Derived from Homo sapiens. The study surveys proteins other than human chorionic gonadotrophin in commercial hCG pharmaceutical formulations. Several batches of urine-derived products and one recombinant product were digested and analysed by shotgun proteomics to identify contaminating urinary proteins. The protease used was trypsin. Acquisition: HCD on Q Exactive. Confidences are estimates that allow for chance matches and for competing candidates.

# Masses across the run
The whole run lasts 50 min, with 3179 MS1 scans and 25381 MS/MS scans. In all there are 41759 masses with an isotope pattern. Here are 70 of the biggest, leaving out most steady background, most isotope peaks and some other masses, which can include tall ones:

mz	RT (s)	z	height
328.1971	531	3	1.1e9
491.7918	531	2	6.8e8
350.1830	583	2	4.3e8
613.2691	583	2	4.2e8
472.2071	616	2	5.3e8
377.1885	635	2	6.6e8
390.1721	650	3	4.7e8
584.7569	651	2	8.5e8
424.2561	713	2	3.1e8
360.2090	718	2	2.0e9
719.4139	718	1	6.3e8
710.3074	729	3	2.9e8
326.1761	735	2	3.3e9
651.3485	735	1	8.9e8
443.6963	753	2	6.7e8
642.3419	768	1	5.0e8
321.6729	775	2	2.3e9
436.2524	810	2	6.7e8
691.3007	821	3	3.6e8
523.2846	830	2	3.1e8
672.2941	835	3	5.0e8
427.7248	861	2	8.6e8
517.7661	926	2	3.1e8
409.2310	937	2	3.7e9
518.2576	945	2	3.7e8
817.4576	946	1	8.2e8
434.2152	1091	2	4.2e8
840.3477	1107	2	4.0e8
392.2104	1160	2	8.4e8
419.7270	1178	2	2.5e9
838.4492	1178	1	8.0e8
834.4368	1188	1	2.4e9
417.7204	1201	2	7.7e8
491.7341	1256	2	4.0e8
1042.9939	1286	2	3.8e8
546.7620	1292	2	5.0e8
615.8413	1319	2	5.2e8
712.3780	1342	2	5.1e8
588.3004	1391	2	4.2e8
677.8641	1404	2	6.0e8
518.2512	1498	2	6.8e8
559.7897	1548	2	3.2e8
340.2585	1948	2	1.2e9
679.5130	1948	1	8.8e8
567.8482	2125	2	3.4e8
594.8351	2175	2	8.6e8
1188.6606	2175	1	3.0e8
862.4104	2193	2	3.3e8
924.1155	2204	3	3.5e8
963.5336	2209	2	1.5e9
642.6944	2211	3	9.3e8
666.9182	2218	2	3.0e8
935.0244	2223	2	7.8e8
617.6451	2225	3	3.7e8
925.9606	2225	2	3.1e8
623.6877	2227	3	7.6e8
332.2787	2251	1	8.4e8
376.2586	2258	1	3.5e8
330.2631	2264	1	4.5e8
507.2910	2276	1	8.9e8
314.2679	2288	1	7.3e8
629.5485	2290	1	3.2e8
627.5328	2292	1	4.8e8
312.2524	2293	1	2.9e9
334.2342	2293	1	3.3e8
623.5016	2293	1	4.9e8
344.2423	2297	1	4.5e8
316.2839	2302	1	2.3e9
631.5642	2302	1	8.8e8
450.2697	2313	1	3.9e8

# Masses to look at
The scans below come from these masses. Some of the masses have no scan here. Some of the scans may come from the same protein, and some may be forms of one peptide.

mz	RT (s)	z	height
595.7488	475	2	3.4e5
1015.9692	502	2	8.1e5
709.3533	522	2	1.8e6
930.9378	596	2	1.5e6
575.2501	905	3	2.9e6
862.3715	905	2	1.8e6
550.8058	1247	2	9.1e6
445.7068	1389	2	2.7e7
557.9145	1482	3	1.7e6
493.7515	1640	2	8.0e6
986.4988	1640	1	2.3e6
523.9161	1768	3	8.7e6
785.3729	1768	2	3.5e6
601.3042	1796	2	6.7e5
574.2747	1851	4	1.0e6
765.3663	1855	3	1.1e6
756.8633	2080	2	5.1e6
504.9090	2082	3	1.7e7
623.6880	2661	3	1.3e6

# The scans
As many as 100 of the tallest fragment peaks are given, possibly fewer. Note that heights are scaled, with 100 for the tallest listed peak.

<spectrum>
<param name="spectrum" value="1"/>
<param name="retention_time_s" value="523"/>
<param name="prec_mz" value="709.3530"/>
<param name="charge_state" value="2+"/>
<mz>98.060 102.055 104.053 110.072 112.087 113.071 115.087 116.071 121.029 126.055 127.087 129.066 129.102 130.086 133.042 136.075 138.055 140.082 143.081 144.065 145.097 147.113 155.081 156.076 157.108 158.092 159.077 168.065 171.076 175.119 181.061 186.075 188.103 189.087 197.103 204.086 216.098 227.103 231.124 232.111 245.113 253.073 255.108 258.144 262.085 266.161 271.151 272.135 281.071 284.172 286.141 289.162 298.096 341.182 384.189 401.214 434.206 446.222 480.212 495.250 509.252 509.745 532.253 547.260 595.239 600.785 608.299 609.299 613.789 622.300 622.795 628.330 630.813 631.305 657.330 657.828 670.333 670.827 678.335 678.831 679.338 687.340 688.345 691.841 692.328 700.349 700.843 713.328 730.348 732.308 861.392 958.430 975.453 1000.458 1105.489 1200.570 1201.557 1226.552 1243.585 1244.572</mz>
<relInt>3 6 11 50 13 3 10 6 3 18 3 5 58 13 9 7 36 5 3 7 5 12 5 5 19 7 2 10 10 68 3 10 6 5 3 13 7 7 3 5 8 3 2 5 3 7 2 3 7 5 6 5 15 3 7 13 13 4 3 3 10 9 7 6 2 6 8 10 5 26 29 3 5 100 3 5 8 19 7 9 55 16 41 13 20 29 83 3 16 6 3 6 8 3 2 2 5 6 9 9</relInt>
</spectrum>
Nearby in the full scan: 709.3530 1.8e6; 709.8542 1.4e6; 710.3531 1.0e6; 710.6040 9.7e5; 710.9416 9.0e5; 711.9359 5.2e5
Assigned peaks: 175.119 -> y(1), 401.214 -> y(3), 688.345 -> y(5), 631.305 -> y(10)++, 271.151 -> b(2), 730.348 -> b(6), 861.392 -> b(7), 509.252 -> b(8)++, 1243.585 -> b(10), 622.300 -> b(10)++, 157.108 -> y(1)-H2O, 158.092 -> y(1)-NH3, 384.189 -> y(3)-NH3, 670.333 -> y(5)-H2O, 1244.572 -> y(10)-NH3, 622.795 -> y(10)-NH3++, 713.328 -> b(6)-NH3, 1000.458 -> b(8)-NH3, 1226.552 -> b(10)-NH3, 613.789 -> b(10)-NH3++, 700.349 -> prec-H2O++, 700.843 -> prec-NH3++, 227.103 -> internal PE, 102.055 -> Imm-E, 104.053 -> Imm-M, 112.087 -> Imm-R-NH3
Sequence: RNQTTEMRPER [high]
From: Cornulin (CRNN, Q9UBG3)

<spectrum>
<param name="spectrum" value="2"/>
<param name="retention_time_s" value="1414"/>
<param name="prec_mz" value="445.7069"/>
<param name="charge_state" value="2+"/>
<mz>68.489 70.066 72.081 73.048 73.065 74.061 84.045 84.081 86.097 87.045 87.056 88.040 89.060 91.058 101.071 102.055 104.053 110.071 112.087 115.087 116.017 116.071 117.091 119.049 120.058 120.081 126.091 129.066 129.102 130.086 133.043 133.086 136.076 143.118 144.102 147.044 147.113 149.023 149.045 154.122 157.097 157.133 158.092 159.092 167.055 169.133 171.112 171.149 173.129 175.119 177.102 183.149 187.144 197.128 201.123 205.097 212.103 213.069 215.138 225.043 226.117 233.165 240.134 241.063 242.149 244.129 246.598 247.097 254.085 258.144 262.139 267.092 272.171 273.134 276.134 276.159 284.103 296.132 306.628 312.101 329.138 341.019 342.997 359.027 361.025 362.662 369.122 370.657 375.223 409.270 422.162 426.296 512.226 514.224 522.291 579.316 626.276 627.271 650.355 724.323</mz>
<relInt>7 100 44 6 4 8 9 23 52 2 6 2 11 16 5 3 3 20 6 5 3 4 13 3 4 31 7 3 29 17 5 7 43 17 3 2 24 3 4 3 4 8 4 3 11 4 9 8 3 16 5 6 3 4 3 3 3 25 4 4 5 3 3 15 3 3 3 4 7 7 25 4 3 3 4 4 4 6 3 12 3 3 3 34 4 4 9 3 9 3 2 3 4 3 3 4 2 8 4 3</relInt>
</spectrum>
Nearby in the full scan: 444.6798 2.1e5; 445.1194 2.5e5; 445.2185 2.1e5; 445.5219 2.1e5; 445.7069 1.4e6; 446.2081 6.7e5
Assigned peaks: 147.113 -> y(1), 262.139 -> y(2), 375.223 -> y(3), 522.291 -> y(4), 579.316 -> y(5), 650.355 -> y(6), 241.063 -> b(2), 312.101 -> b(3), 369.122 -> b(4), 129.102 -> y(1)-H2O, 130.086 -> y(1)-NH3, 244.129 -> y(2)-H2O, 116.017 -> a(1), 213.069 -> a(2), 284.103 -> a(3), 226.117 -> internal PAG, 276.134 -> internal AGF, 70.066 -> Imm-P, 84.081 -> Imm-K-NH3, 86.097 -> Imm-L/I, 88.040 -> Imm-D, 120.081 -> Imm-F
Sequence: C(+39.99)PAGFIDK [moderate]
From: Protein delta homolog 1 (DLK1, P80370), if the peptide is right

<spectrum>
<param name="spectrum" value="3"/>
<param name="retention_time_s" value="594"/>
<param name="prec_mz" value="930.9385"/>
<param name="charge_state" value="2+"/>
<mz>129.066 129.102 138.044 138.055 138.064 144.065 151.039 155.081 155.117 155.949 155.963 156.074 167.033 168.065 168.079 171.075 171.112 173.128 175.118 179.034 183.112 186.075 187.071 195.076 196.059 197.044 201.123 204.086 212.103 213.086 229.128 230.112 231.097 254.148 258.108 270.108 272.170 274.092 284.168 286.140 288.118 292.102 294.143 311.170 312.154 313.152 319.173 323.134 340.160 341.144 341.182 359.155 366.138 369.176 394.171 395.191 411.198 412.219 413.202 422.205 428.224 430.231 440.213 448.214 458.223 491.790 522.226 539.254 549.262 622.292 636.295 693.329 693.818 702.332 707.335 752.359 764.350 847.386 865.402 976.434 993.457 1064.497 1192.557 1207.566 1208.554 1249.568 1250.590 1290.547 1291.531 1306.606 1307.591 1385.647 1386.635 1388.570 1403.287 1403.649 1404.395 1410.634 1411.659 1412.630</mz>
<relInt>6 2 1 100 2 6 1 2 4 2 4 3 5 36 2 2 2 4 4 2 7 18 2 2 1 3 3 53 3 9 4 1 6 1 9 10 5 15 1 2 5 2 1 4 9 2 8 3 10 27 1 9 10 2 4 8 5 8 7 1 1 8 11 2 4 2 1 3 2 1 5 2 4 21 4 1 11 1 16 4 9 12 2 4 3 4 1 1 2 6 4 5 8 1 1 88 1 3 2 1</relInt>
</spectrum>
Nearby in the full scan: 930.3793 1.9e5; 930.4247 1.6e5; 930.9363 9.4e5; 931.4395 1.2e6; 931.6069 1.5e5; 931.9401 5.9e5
Assigned peaks: 175.118 -> y(1), 319.173 -> y(3), 448.214 -> y(4), 549.262 -> y(5), 636.295 -> y(6), 707.335 -> y(7), 764.350 -> y(8), 865.402 -> y(9), 993.457 -> y(10), 1064.497 -> y(11), 1192.557 -> y(12), 1249.568 -> y(13), 1306.606 -> y(14), 1403.649 -> y(15), 702.332 -> y(15)++, 129.066 -> b(2), 258.108 -> b(3), 359.155 -> b(4), 458.223 -> b(5), 847.386 -> y(9)-H2O, 976.434 -> y(10)-NH3, 1385.647 -> y(15)-H2O, 1386.635 -> y(15)-NH3, 693.329 -> y(15)-H2O++, 693.818 -> y(15)-NH3++, 341.144 -> b(4)-H2O, 440.213 -> b(5)-H2O, 1207.566 -> b(14)-H2O, 1208.554 -> b(14)-NH3, 230.112 -> a(3), 430.231 -> a(5), 212.103 -> internal PGG, 254.148 -> internal VPG, 270.108 -> internal GET-H2O, 288.118 -> internal GET, 311.170 -> internal VPGG, 340.160 -> internal PGGQ, 411.198 -> internal PGGQA, 539.254 -> internal PGGQAQ
Sequence: AGETVPGGQAQTGASTESGR [very high]
From: Cornulin (CRNN, Q9UBG3)

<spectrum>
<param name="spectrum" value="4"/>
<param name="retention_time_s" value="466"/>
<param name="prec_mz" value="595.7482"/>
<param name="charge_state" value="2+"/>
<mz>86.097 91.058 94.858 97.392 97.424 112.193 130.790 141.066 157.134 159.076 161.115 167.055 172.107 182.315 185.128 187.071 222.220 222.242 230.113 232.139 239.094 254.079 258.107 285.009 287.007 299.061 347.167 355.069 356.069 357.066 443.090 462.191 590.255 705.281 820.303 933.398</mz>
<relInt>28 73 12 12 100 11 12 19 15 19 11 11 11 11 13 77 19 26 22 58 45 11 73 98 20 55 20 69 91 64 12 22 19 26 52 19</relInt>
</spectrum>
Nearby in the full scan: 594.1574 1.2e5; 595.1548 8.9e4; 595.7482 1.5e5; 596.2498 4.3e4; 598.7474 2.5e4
Assigned peaks: 232.139 -> y(2), 347.167 -> y(3), 462.191 -> y(4), 590.255 -> y(5), 705.281 -> y(6), 820.303 -> y(7), 933.398 -> y(8), 187.071 -> b(2), 258.107 -> b(3), 159.076 -> a(2), 230.113 -> a(3), 86.097 -> Imm-L/I
Sequence: ADALDDQDDGR [very high]
From: CD99 antigen-like protein 2 (CD99L2, Q8TCZ2)

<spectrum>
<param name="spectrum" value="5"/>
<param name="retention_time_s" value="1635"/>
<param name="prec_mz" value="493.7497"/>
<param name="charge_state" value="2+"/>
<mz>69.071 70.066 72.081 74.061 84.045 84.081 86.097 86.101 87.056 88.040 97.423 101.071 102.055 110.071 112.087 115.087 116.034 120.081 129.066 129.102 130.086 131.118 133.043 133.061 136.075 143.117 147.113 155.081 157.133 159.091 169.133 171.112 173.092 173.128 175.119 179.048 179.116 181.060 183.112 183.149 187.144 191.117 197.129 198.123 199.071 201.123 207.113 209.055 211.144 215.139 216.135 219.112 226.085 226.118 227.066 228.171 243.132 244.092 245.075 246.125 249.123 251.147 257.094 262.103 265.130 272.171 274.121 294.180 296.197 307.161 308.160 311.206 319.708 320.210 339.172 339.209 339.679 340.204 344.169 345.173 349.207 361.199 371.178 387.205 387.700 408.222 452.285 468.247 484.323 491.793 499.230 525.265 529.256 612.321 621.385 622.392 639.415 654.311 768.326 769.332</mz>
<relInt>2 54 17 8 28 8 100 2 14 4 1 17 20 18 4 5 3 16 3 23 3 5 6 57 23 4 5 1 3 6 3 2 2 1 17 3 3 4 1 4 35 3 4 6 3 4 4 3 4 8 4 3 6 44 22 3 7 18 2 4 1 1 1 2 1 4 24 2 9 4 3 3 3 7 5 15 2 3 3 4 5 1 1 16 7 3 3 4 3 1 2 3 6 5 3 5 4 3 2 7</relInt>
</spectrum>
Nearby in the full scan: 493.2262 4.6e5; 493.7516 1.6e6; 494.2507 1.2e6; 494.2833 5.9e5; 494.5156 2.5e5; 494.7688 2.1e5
Assigned peaks: 133.061 -> y(1), 262.103 -> y(2), 274.121 -> b(2), 387.205 -> b(3), 612.321 -> b(5), 116.034 -> y(1)-NH3, 244.092 -> y(2)-H2O, 245.075 -> y(2)-NH3, 246.125 -> a(2), 452.285 -> internal LPQI, 468.247 -> internal PQIE, 499.230 -> internal C(+57.02)LPQ, 70.066 -> Imm-P, 84.045 -> Imm-E-H2O, 86.097 -> Imm-L/I, 87.056 -> Imm-N, 101.071 -> Imm-Q, 102.055 -> Imm-E, 133.043 -> Imm-C(cam)
Sequence: LC(+57.02)LPQIEN [high]
From: Tumor necrosis factor receptor superfamily member 1A (TNFRSF1A, P19438)

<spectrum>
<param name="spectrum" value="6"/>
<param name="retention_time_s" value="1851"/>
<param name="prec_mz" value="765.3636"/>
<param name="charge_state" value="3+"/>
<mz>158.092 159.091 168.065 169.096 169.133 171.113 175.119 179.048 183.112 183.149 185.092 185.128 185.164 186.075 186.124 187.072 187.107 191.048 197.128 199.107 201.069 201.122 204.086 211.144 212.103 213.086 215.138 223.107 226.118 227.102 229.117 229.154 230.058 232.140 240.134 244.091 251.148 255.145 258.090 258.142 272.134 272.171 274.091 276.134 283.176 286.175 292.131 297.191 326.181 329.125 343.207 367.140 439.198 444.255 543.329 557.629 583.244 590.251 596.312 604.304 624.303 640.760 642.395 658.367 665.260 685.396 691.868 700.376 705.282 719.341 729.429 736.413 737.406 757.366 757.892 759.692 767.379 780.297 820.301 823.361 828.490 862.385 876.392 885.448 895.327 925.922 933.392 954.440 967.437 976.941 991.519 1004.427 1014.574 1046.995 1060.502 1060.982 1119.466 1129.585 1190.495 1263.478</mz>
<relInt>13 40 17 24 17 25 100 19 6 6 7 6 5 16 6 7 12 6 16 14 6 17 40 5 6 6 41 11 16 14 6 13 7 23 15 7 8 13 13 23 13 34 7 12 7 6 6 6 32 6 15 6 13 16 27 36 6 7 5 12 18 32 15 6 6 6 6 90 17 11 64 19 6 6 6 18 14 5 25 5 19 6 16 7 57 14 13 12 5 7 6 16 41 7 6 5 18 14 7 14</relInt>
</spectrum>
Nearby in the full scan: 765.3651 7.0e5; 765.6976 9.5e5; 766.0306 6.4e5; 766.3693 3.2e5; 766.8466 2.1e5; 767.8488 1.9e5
Against scan 4, the neutral mass is about 1103.59 Da heavier. The peaks in common include that scan's y(2), y(5), y(6), y(7) and y(8).
Assigned peaks: 175.119 -> y(1), 232.140 -> y(2), 590.251 -> y(5), 705.282 -> y(6), 820.301 -> y(7), 933.392 -> y(8), 1004.427 -> y(9), 1119.466 -> y(10), 1190.495 -> y(11), 169.096 -> b(2), 240.134 -> b(3), 991.519 -> b(11), 1060.502 -> b(22)++, 158.092 -> y(1)-NH3, 759.692 -> prec-NH3+++
Sequence: APAKPPGSGLDLADALDDQDDGR [very high]
From: CD99 antigen-like protein 2 (CD99L2, Q8TCZ2)

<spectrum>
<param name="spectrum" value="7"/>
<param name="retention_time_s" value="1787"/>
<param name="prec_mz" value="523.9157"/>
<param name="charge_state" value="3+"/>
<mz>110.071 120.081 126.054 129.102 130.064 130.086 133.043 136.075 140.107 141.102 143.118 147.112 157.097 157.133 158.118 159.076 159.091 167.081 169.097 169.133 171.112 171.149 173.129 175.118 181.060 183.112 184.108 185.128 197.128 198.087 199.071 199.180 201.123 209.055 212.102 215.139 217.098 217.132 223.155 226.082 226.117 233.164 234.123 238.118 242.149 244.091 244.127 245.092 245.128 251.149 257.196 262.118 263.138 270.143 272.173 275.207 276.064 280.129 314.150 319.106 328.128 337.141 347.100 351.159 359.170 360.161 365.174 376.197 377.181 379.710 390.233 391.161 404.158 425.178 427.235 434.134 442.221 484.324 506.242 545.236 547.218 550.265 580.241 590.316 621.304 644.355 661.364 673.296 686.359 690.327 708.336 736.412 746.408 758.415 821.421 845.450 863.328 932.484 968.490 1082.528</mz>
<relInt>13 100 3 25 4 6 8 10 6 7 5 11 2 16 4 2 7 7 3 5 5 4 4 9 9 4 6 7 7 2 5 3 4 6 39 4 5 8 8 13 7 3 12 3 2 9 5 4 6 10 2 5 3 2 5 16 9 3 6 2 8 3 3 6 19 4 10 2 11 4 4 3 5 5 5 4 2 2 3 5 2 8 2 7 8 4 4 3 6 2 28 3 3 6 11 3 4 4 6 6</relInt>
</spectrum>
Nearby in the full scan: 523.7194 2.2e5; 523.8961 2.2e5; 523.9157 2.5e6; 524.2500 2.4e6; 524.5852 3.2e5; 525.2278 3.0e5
Assigned peaks: 147.112 -> y(1), 275.207 -> y(2), 390.233 -> y(3), 550.265 -> y(4), 621.304 -> y(5), 708.336 -> y(6), 821.421 -> y(7), 968.490 -> y(8), 1082.528 -> y(9), 244.091 -> b(2), 391.161 -> b(3), 129.102 -> y(1)-H2O, 130.086 -> y(1)-NH3, 257.196 -> y(2)-H2O, 690.327 -> y(6)-H2O, 226.082 -> b(2)-H2O, 319.106 -> internal SAC(+57.02), 347.100 -> internal AC(+57.02)D, 359.170 -> internal NFP, 404.158 -> internal C(+57.02)DK, 434.134 -> internal SAC(+57.02)D, 506.242 -> internal FPNF, 120.081 -> Imm-F, 133.043 -> Imm-C(cam)
Sequence: ENFPNFLSAC(+57.02)DKK [very high]
From: Protein S100-A7 (S100A7, P31151) (or a close relative)

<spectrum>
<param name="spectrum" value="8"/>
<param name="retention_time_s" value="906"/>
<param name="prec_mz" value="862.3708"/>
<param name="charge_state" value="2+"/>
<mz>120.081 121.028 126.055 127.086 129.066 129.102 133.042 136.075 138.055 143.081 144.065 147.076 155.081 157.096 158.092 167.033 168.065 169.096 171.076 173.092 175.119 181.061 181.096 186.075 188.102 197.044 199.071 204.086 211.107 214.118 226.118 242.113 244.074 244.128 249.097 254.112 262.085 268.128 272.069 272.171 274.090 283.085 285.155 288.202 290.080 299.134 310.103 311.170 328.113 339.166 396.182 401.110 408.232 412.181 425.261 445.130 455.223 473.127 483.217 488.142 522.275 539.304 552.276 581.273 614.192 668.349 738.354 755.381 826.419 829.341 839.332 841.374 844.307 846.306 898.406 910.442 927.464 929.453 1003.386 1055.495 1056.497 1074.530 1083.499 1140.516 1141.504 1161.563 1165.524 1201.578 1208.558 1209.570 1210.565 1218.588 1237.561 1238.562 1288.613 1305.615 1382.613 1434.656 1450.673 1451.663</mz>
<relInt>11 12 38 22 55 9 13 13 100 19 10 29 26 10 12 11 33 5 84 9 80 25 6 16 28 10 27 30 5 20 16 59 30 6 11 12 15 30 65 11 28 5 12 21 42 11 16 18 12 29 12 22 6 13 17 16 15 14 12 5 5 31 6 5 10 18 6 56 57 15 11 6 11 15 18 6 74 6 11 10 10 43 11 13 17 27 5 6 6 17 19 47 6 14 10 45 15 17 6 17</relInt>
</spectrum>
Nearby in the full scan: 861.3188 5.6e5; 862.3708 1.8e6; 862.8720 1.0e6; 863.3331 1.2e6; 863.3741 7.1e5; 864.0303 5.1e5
Assigned peaks: 175.119 -> y(1), 288.202 -> y(2), 425.261 -> y(3), 539.304 -> y(4), 668.349 -> y(5), 755.381 -> y(6), 826.419 -> y(7), 927.464 -> y(8), 1074.530 -> y(9), 1161.563 -> y(10), 1218.588 -> y(11), 1305.615 -> y(12), 1434.656 -> y(13), 290.080 -> b(2), 158.092 -> y(1)-NH3, 408.232 -> y(3)-NH3, 522.275 -> y(4)-NH3, 738.354 -> y(6)-NH3, 910.442 -> y(8)-NH3, 272.069 -> b(2)-H2O, 401.110 -> b(3)-H2O, 488.142 -> b(4)-H2O, 262.085 -> a(2), 120.081 -> Imm-F, 133.042 -> Imm-C(cam)
Sequence: EC(+57.02)ESGSFTASENHLR [very high]
From: Tumor necrosis factor receptor superfamily member 1A (TNFRSF1A, P19438)

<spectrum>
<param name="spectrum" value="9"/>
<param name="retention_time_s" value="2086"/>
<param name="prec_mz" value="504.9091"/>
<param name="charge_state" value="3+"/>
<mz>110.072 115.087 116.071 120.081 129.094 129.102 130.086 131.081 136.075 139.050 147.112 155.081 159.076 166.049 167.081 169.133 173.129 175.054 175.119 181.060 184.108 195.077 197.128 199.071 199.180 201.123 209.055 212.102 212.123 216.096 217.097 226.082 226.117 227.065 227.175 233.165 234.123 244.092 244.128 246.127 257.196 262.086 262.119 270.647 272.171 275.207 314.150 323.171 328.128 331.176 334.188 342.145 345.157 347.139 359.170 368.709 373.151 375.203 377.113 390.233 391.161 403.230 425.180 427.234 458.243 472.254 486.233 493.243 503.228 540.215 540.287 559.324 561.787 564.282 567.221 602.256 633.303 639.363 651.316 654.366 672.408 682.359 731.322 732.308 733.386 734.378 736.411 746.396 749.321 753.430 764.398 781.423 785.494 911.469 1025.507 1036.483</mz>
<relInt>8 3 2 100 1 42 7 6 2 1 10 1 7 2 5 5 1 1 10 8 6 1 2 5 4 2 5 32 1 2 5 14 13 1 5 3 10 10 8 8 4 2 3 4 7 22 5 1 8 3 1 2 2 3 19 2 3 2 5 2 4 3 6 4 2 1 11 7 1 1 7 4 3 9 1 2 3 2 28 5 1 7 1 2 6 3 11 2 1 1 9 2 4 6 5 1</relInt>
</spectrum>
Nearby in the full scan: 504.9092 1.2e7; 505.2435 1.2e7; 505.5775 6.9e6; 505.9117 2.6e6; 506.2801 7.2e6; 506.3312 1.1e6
Against scan 7, this peptide measures about 57.02 Da lighter. Shared peaks include that scan's b(2), b(3), y(1), y(2) and y(3). Moved by the same mass: that scan's y(4) to 493.243, y(5) to 564.282, y(6) to 651.316, y(7) to 764.398, y(8) to 911.469.
Assigned peaks: 147.112 -> y(1), 275.207 -> y(2), 390.233 -> y(3), 493.243 -> y(4), 564.282 -> y(5), 651.316 -> y(6), 764.398 -> y(7), 911.469 -> y(8), 1025.507 -> y(9), 561.787 -> y(10)++, 244.092 -> b(2), 391.161 -> b(3), 602.256 -> b(5), 749.321 -> b(6), 129.102 -> y(1)-H2O, 130.086 -> y(1)-NH3, 257.196 -> y(2)-H2O, 633.303 -> y(6)-H2O, 746.396 -> y(7)-H2O, 226.082 -> b(2)-H2O, 227.065 -> b(2)-NH3, 373.151 -> b(3)-H2O, 731.322 -> b(6)-H2O, 732.308 -> b(6)-NH3, 216.096 -> a(2), 131.081 -> internal SA-CO, 159.076 -> internal SA, 173.129 -> internal LS-CO, 175.054 -> internal AC, 184.108 -> internal PN-CO, 201.123 -> internal LS, 212.102 -> internal PN, 234.123 -> internal NF-CO, 244.128 -> internal DK, 262.086 -> internal SAC, 262.119 -> internal NF, 347.139 -> internal CDK, 359.170 -> internal NFP, 375.203 -> internal NFL, 377.113 -> internal SACD, 472.254 -> internal PNFL, 120.081 -> Imm-F
Sequence: ENFPNFLSACDKK [very high]
From: Protein S100-A7 (S100A7, P31151) (or a close relative)

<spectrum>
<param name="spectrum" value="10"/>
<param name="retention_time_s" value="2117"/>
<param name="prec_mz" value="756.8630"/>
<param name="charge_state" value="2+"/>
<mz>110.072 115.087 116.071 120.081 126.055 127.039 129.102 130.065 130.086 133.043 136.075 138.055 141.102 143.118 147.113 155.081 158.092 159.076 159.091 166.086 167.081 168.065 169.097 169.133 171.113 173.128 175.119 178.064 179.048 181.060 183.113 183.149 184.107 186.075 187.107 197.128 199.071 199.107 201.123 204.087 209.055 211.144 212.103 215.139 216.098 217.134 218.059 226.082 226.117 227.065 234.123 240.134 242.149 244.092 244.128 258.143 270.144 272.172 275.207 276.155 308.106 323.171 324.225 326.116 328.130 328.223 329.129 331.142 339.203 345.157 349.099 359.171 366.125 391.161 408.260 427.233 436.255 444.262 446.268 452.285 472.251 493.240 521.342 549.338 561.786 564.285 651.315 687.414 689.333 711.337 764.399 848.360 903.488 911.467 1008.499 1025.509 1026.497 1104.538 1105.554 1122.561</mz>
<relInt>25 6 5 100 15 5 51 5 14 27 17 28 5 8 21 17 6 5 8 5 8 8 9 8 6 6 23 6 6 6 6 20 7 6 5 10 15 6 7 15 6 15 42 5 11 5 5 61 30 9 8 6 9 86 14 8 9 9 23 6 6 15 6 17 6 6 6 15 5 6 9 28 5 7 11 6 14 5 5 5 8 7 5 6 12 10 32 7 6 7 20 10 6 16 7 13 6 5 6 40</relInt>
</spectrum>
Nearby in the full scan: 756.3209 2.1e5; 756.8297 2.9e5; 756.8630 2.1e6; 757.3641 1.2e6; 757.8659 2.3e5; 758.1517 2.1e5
The same neutral mass as scan 9, at another charge. Recurring here: that scan's y(2), y(4), y(5), y(6), y(7), y(8), y(9) and y(10)++.
Assigned peaks: 147.113 -> y(1), 275.207 -> y(2), 493.240 -> y(4), 564.285 -> y(5), 651.315 -> y(6), 764.399 -> y(7), 911.467 -> y(8), 1025.509 -> y(9), 1122.561 -> y(10), 561.786 -> y(10)++, 244.092 -> b(2), 391.161 -> b(3), 129.102 -> y(1)-H2O, 130.086 -> y(1)-NH3, 1008.499 -> y(9)-NH3, 1104.538 -> y(10)-H2O, 226.082 -> b(2)-H2O, 227.065 -> b(2)-NH3, 216.098 -> a(2), 359.171 -> internal NFP, 120.081 -> Imm-F
Sequence: ENFPNFLSACDKK [very high]
From: Protein S100-A7 (S100A7, P31151) (or a close relative)

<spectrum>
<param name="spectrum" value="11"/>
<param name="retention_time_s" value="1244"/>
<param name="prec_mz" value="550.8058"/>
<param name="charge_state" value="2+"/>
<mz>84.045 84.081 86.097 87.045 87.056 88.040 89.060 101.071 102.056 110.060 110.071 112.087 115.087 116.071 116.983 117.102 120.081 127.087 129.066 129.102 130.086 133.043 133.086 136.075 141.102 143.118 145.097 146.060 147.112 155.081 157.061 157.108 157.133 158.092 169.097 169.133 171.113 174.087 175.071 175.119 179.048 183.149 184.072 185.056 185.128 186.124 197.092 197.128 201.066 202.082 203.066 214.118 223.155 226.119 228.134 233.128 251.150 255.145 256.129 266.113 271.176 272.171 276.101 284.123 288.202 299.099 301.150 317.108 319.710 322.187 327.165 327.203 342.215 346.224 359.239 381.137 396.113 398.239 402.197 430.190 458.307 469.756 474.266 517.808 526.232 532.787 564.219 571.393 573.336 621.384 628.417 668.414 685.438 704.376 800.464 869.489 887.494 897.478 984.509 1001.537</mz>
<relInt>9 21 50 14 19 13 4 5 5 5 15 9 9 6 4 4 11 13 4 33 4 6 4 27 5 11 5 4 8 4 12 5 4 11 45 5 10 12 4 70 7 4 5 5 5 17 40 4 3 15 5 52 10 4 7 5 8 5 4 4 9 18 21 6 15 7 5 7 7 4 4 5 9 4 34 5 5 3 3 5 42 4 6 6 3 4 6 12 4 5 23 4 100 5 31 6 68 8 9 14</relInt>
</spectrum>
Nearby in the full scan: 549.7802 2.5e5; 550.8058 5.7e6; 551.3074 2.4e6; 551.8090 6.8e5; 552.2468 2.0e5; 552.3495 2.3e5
Assigned peaks: 175.119 -> y(1), 288.202 -> y(2), 359.239 -> y(3), 458.307 -> y(4), 571.393 -> y(5), 628.417 -> y(6), 685.438 -> y(7), 800.464 -> y(8), 887.494 -> y(9), 1001.537 -> y(10), 214.118 -> b(2), 301.150 -> b(3), 157.108 -> y(1)-H2O, 158.092 -> y(1)-NH3, 271.176 -> y(2)-NH3, 342.215 -> y(3)-NH3, 668.414 -> y(7)-NH3, 869.489 -> y(9)-H2O, 984.509 -> y(10)-NH3, 197.092 -> b(2)-NH3, 284.123 -> b(3)-NH3, 186.124 -> a(2), 143.118 -> internal GL-CO, 157.133 -> internal AL-CO, 171.113 -> internal GL, 174.087 -> internal NS-CO, 175.071 -> internal SD-CO, 184.072 -> internal NS-H2O, 185.056 -> internal SD-H2O, 185.128 -> internal AL, 202.082 -> internal NS, 203.066 -> internal SD, 228.134 -> internal GGL, 299.099 -> internal NSD-H2O, 317.108 -> internal NSD, 327.203 -> internal GGLV, 86.097 -> Imm-L/I, 87.056 -> Imm-N, 88.040 -> Imm-D, 112.087 -> Imm-R-NH3
Sequence: VNSDGGLVALR [very high]
From: Cadherin-13 (CDH13, P55290)

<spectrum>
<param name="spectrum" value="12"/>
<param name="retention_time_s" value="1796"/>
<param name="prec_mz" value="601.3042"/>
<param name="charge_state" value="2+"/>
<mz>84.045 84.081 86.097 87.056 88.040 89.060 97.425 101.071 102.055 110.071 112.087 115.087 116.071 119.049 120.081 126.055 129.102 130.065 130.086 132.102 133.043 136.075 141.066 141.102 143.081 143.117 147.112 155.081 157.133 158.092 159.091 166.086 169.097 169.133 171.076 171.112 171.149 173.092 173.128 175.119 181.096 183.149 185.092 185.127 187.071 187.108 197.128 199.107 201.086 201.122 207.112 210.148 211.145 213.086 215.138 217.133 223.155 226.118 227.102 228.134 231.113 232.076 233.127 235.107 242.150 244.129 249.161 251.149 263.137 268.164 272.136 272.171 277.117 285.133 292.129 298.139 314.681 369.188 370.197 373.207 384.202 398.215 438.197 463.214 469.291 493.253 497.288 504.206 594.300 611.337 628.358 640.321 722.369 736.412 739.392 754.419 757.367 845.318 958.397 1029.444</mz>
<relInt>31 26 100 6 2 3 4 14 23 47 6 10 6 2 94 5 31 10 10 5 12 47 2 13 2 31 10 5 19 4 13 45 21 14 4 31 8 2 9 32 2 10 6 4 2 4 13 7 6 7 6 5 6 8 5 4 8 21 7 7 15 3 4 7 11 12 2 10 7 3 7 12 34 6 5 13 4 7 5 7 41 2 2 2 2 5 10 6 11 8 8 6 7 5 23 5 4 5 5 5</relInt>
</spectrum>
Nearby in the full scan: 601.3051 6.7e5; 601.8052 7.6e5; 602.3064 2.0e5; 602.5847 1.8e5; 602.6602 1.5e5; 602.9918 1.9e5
Assigned peaks: 166.086 -> y(1), 463.214 -> y(4), 384.202 -> b(3), 497.288 -> b(4), 611.337 -> b(5), 739.392 -> b(6), 370.197 -> b(6)++, 277.117 -> y(2)-H2O, 594.300 -> b(5)-NH3, 722.369 -> b(6)-NH3, 469.291 -> a(4), 298.139 -> internal PAE, 493.253 -> internal HINQ, 84.045 -> Imm-E-H2O, 86.097 -> Imm-L/I, 87.056 -> Imm-N, 101.071 -> Imm-Q, 102.055 -> Imm-E, 110.071 -> Imm-H, 120.081 -> Imm-F
Sequence: VFHINQPAEF [high]
From: Cadherin-13 (CDH13, P55290)

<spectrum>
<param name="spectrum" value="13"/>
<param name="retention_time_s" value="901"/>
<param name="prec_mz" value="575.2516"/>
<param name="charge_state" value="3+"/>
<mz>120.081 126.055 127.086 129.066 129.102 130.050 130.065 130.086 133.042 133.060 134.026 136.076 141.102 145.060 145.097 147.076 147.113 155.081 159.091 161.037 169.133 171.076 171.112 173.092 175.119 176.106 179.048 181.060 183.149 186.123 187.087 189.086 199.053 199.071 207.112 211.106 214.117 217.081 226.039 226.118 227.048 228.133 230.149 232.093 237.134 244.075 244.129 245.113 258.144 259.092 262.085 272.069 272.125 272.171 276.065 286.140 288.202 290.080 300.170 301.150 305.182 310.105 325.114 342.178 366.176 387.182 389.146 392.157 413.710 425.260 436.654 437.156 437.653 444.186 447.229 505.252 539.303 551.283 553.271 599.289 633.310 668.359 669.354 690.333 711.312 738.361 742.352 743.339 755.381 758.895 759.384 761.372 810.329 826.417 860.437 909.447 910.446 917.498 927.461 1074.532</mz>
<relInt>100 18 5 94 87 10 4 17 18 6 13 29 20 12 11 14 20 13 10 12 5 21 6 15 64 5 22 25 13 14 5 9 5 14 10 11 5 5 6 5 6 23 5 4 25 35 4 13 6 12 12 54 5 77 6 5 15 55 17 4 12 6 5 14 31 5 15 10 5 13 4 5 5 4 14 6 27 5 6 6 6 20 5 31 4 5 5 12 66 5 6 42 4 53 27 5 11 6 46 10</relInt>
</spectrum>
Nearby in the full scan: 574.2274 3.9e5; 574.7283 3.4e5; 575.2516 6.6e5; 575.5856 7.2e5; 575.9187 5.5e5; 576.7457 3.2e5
The same neutral mass as scan 8, at another charge and at about the same time. Shared peaks include scan 8's y(1), y(2), y(3), y(4), y(6), y(7), y(8) and y(9).
Assigned peaks: 175.119 -> y(1), 288.202 -> y(2), 425.260 -> y(3), 539.303 -> y(4), 755.381 -> y(6), 826.417 -> y(7), 413.710 -> y(7)++, 927.461 -> y(8), 1074.532 -> y(9), 290.080 -> b(2), 909.447 -> y(8)-H2O, 272.069 -> b(2)-H2O, 262.085 -> a(2), 232.093 -> internal SGS, 120.081 -> Imm-F, 133.042 -> Imm-C(cam)
Sequence: EC(+57.02)ESGSFTASENHLR [very high]
From: Tumor necrosis factor receptor superfamily member 1A (TNFRSF1A, P19438)

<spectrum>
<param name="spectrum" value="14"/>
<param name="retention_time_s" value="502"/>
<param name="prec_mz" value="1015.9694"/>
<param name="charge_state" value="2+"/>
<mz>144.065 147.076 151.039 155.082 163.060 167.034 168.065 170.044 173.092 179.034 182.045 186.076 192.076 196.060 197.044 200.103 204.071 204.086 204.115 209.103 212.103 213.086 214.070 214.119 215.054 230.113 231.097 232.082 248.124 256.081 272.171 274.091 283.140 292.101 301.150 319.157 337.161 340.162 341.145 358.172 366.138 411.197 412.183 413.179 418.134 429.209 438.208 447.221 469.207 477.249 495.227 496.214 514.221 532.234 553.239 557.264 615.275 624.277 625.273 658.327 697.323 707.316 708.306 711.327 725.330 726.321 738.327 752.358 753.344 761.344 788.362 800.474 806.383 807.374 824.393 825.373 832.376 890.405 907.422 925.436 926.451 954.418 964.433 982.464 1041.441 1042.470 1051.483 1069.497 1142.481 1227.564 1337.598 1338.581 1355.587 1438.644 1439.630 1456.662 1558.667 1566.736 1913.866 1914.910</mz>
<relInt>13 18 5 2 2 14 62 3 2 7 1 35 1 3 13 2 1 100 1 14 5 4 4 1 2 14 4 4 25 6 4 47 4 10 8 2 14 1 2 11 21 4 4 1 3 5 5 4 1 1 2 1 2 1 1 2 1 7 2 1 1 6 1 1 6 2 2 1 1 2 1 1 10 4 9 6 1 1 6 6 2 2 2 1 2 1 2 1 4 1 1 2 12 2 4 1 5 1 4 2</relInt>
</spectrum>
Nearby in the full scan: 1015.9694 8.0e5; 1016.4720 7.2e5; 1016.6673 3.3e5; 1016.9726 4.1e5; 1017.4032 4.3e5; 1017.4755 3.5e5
Assigned peaks: 147.076 -> y(1), 248.124 -> y(2), 319.157 -> y(3), 447.221 -> y(5), 209.103 -> b(2), 337.161 -> b(3), 438.208 -> b(4), 495.227 -> b(5), 624.277 -> b(6), 725.330 -> b(7), 824.393 -> b(8), 925.436 -> b(9), 982.464 -> b(10), 1069.497 -> b(11), 1227.564 -> b(13), 1456.662 -> b(15), 230.113 -> y(2)-H2O, 231.097 -> y(2)-NH3, 301.150 -> y(3)-H2O, 358.172 -> y(4)-H2O, 429.209 -> y(5)-H2O, 557.264 -> y(6)-H2O, 658.327 -> y(7)-H2O, 707.316 -> b(7)-H2O, 708.306 -> b(7)-NH3, 806.383 -> b(8)-H2O, 807.374 -> b(8)-NH3, 907.422 -> b(9)-H2O, 964.433 -> b(10)-H2O, 1051.483 -> b(11)-H2O, 1337.598 -> b(14)-H2O, 1338.581 -> b(14)-NH3, 1438.644 -> b(15)-H2O, 1439.630 -> b(15)-NH3, 1566.736 -> b(16)-H2O, 697.323 -> a(7), 200.103 -> internal AGA
Sequence: AHQTGETVTGSGTQTQAGATQ [very high]
From: Cornulin (CRNN, Q9UBG3)

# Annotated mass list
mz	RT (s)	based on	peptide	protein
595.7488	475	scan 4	ADALDDQDDGR	CD99L2
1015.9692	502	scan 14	AHQTGETVTGSGTQTQAGATQ	CRNN
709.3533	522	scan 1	RNQTTEMRPER	CRNN
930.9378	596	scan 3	AGETVPGGQAQTGASTESGR	CRNN
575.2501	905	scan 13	EC(+57.02)ESGSFTASENHLR	TNFRSF1A
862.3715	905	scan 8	EC(+57.02)ESGSFTASENHLR	TNFRSF1A
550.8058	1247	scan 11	VNSDGGLVALR	CDH13
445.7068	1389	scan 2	C(+39.99)PAGFIDK (uncertain)	DLK1, if the peptide is right
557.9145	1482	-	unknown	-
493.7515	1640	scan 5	LC(+57.02)LPQIEN	TNFRSF1A
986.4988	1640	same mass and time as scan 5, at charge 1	LC(+57.02)LPQIEN	TNFRSF1A
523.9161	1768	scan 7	ENFPNFLSAC(+57.02)DKK	S100A7 (or a close relative)
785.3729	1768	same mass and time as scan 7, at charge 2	ENFPNFLSAC(+57.02)DKK	S100A7 (or a close relative)
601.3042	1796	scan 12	VFHINQPAEF	CDH13
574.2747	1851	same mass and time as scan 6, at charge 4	APAKPPGSGLDLADALDDQDDGR	CD99L2
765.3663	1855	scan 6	APAKPPGSGLDLADALDDQDDGR	CD99L2
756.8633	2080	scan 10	ENFPNFLSACDKK	S100A7 (or a close relative)
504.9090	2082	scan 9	ENFPNFLSACDKK	S100A7 (or a close relative)
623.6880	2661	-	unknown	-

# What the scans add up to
- Scans 1, 3 and 14: 3 peptides of Cornulin (CRNN, Q9UBG3). These scans cover residues 200-210, 220-240 and 395-414 of its 495 residues.
- Scans 4 and 6: 2 peptides of CD99 antigen-like protein 2 (CD99L2, Q8TCZ2). These scans cover residues 62-84 of its 262 residues.
- Scans 5, 8 and 13: 2 peptides of Tumor necrosis factor receptor superfamily member 1A (TNFRSF1A, P19438). These scans cover residues 83-97 and 194-201 of its 455 residues.
- Scans 11 and 12: 2 peptides of Cadherin-13 (CDH13, P55290). These scans cover residues 35-44 and 75-85 of its 713 residues.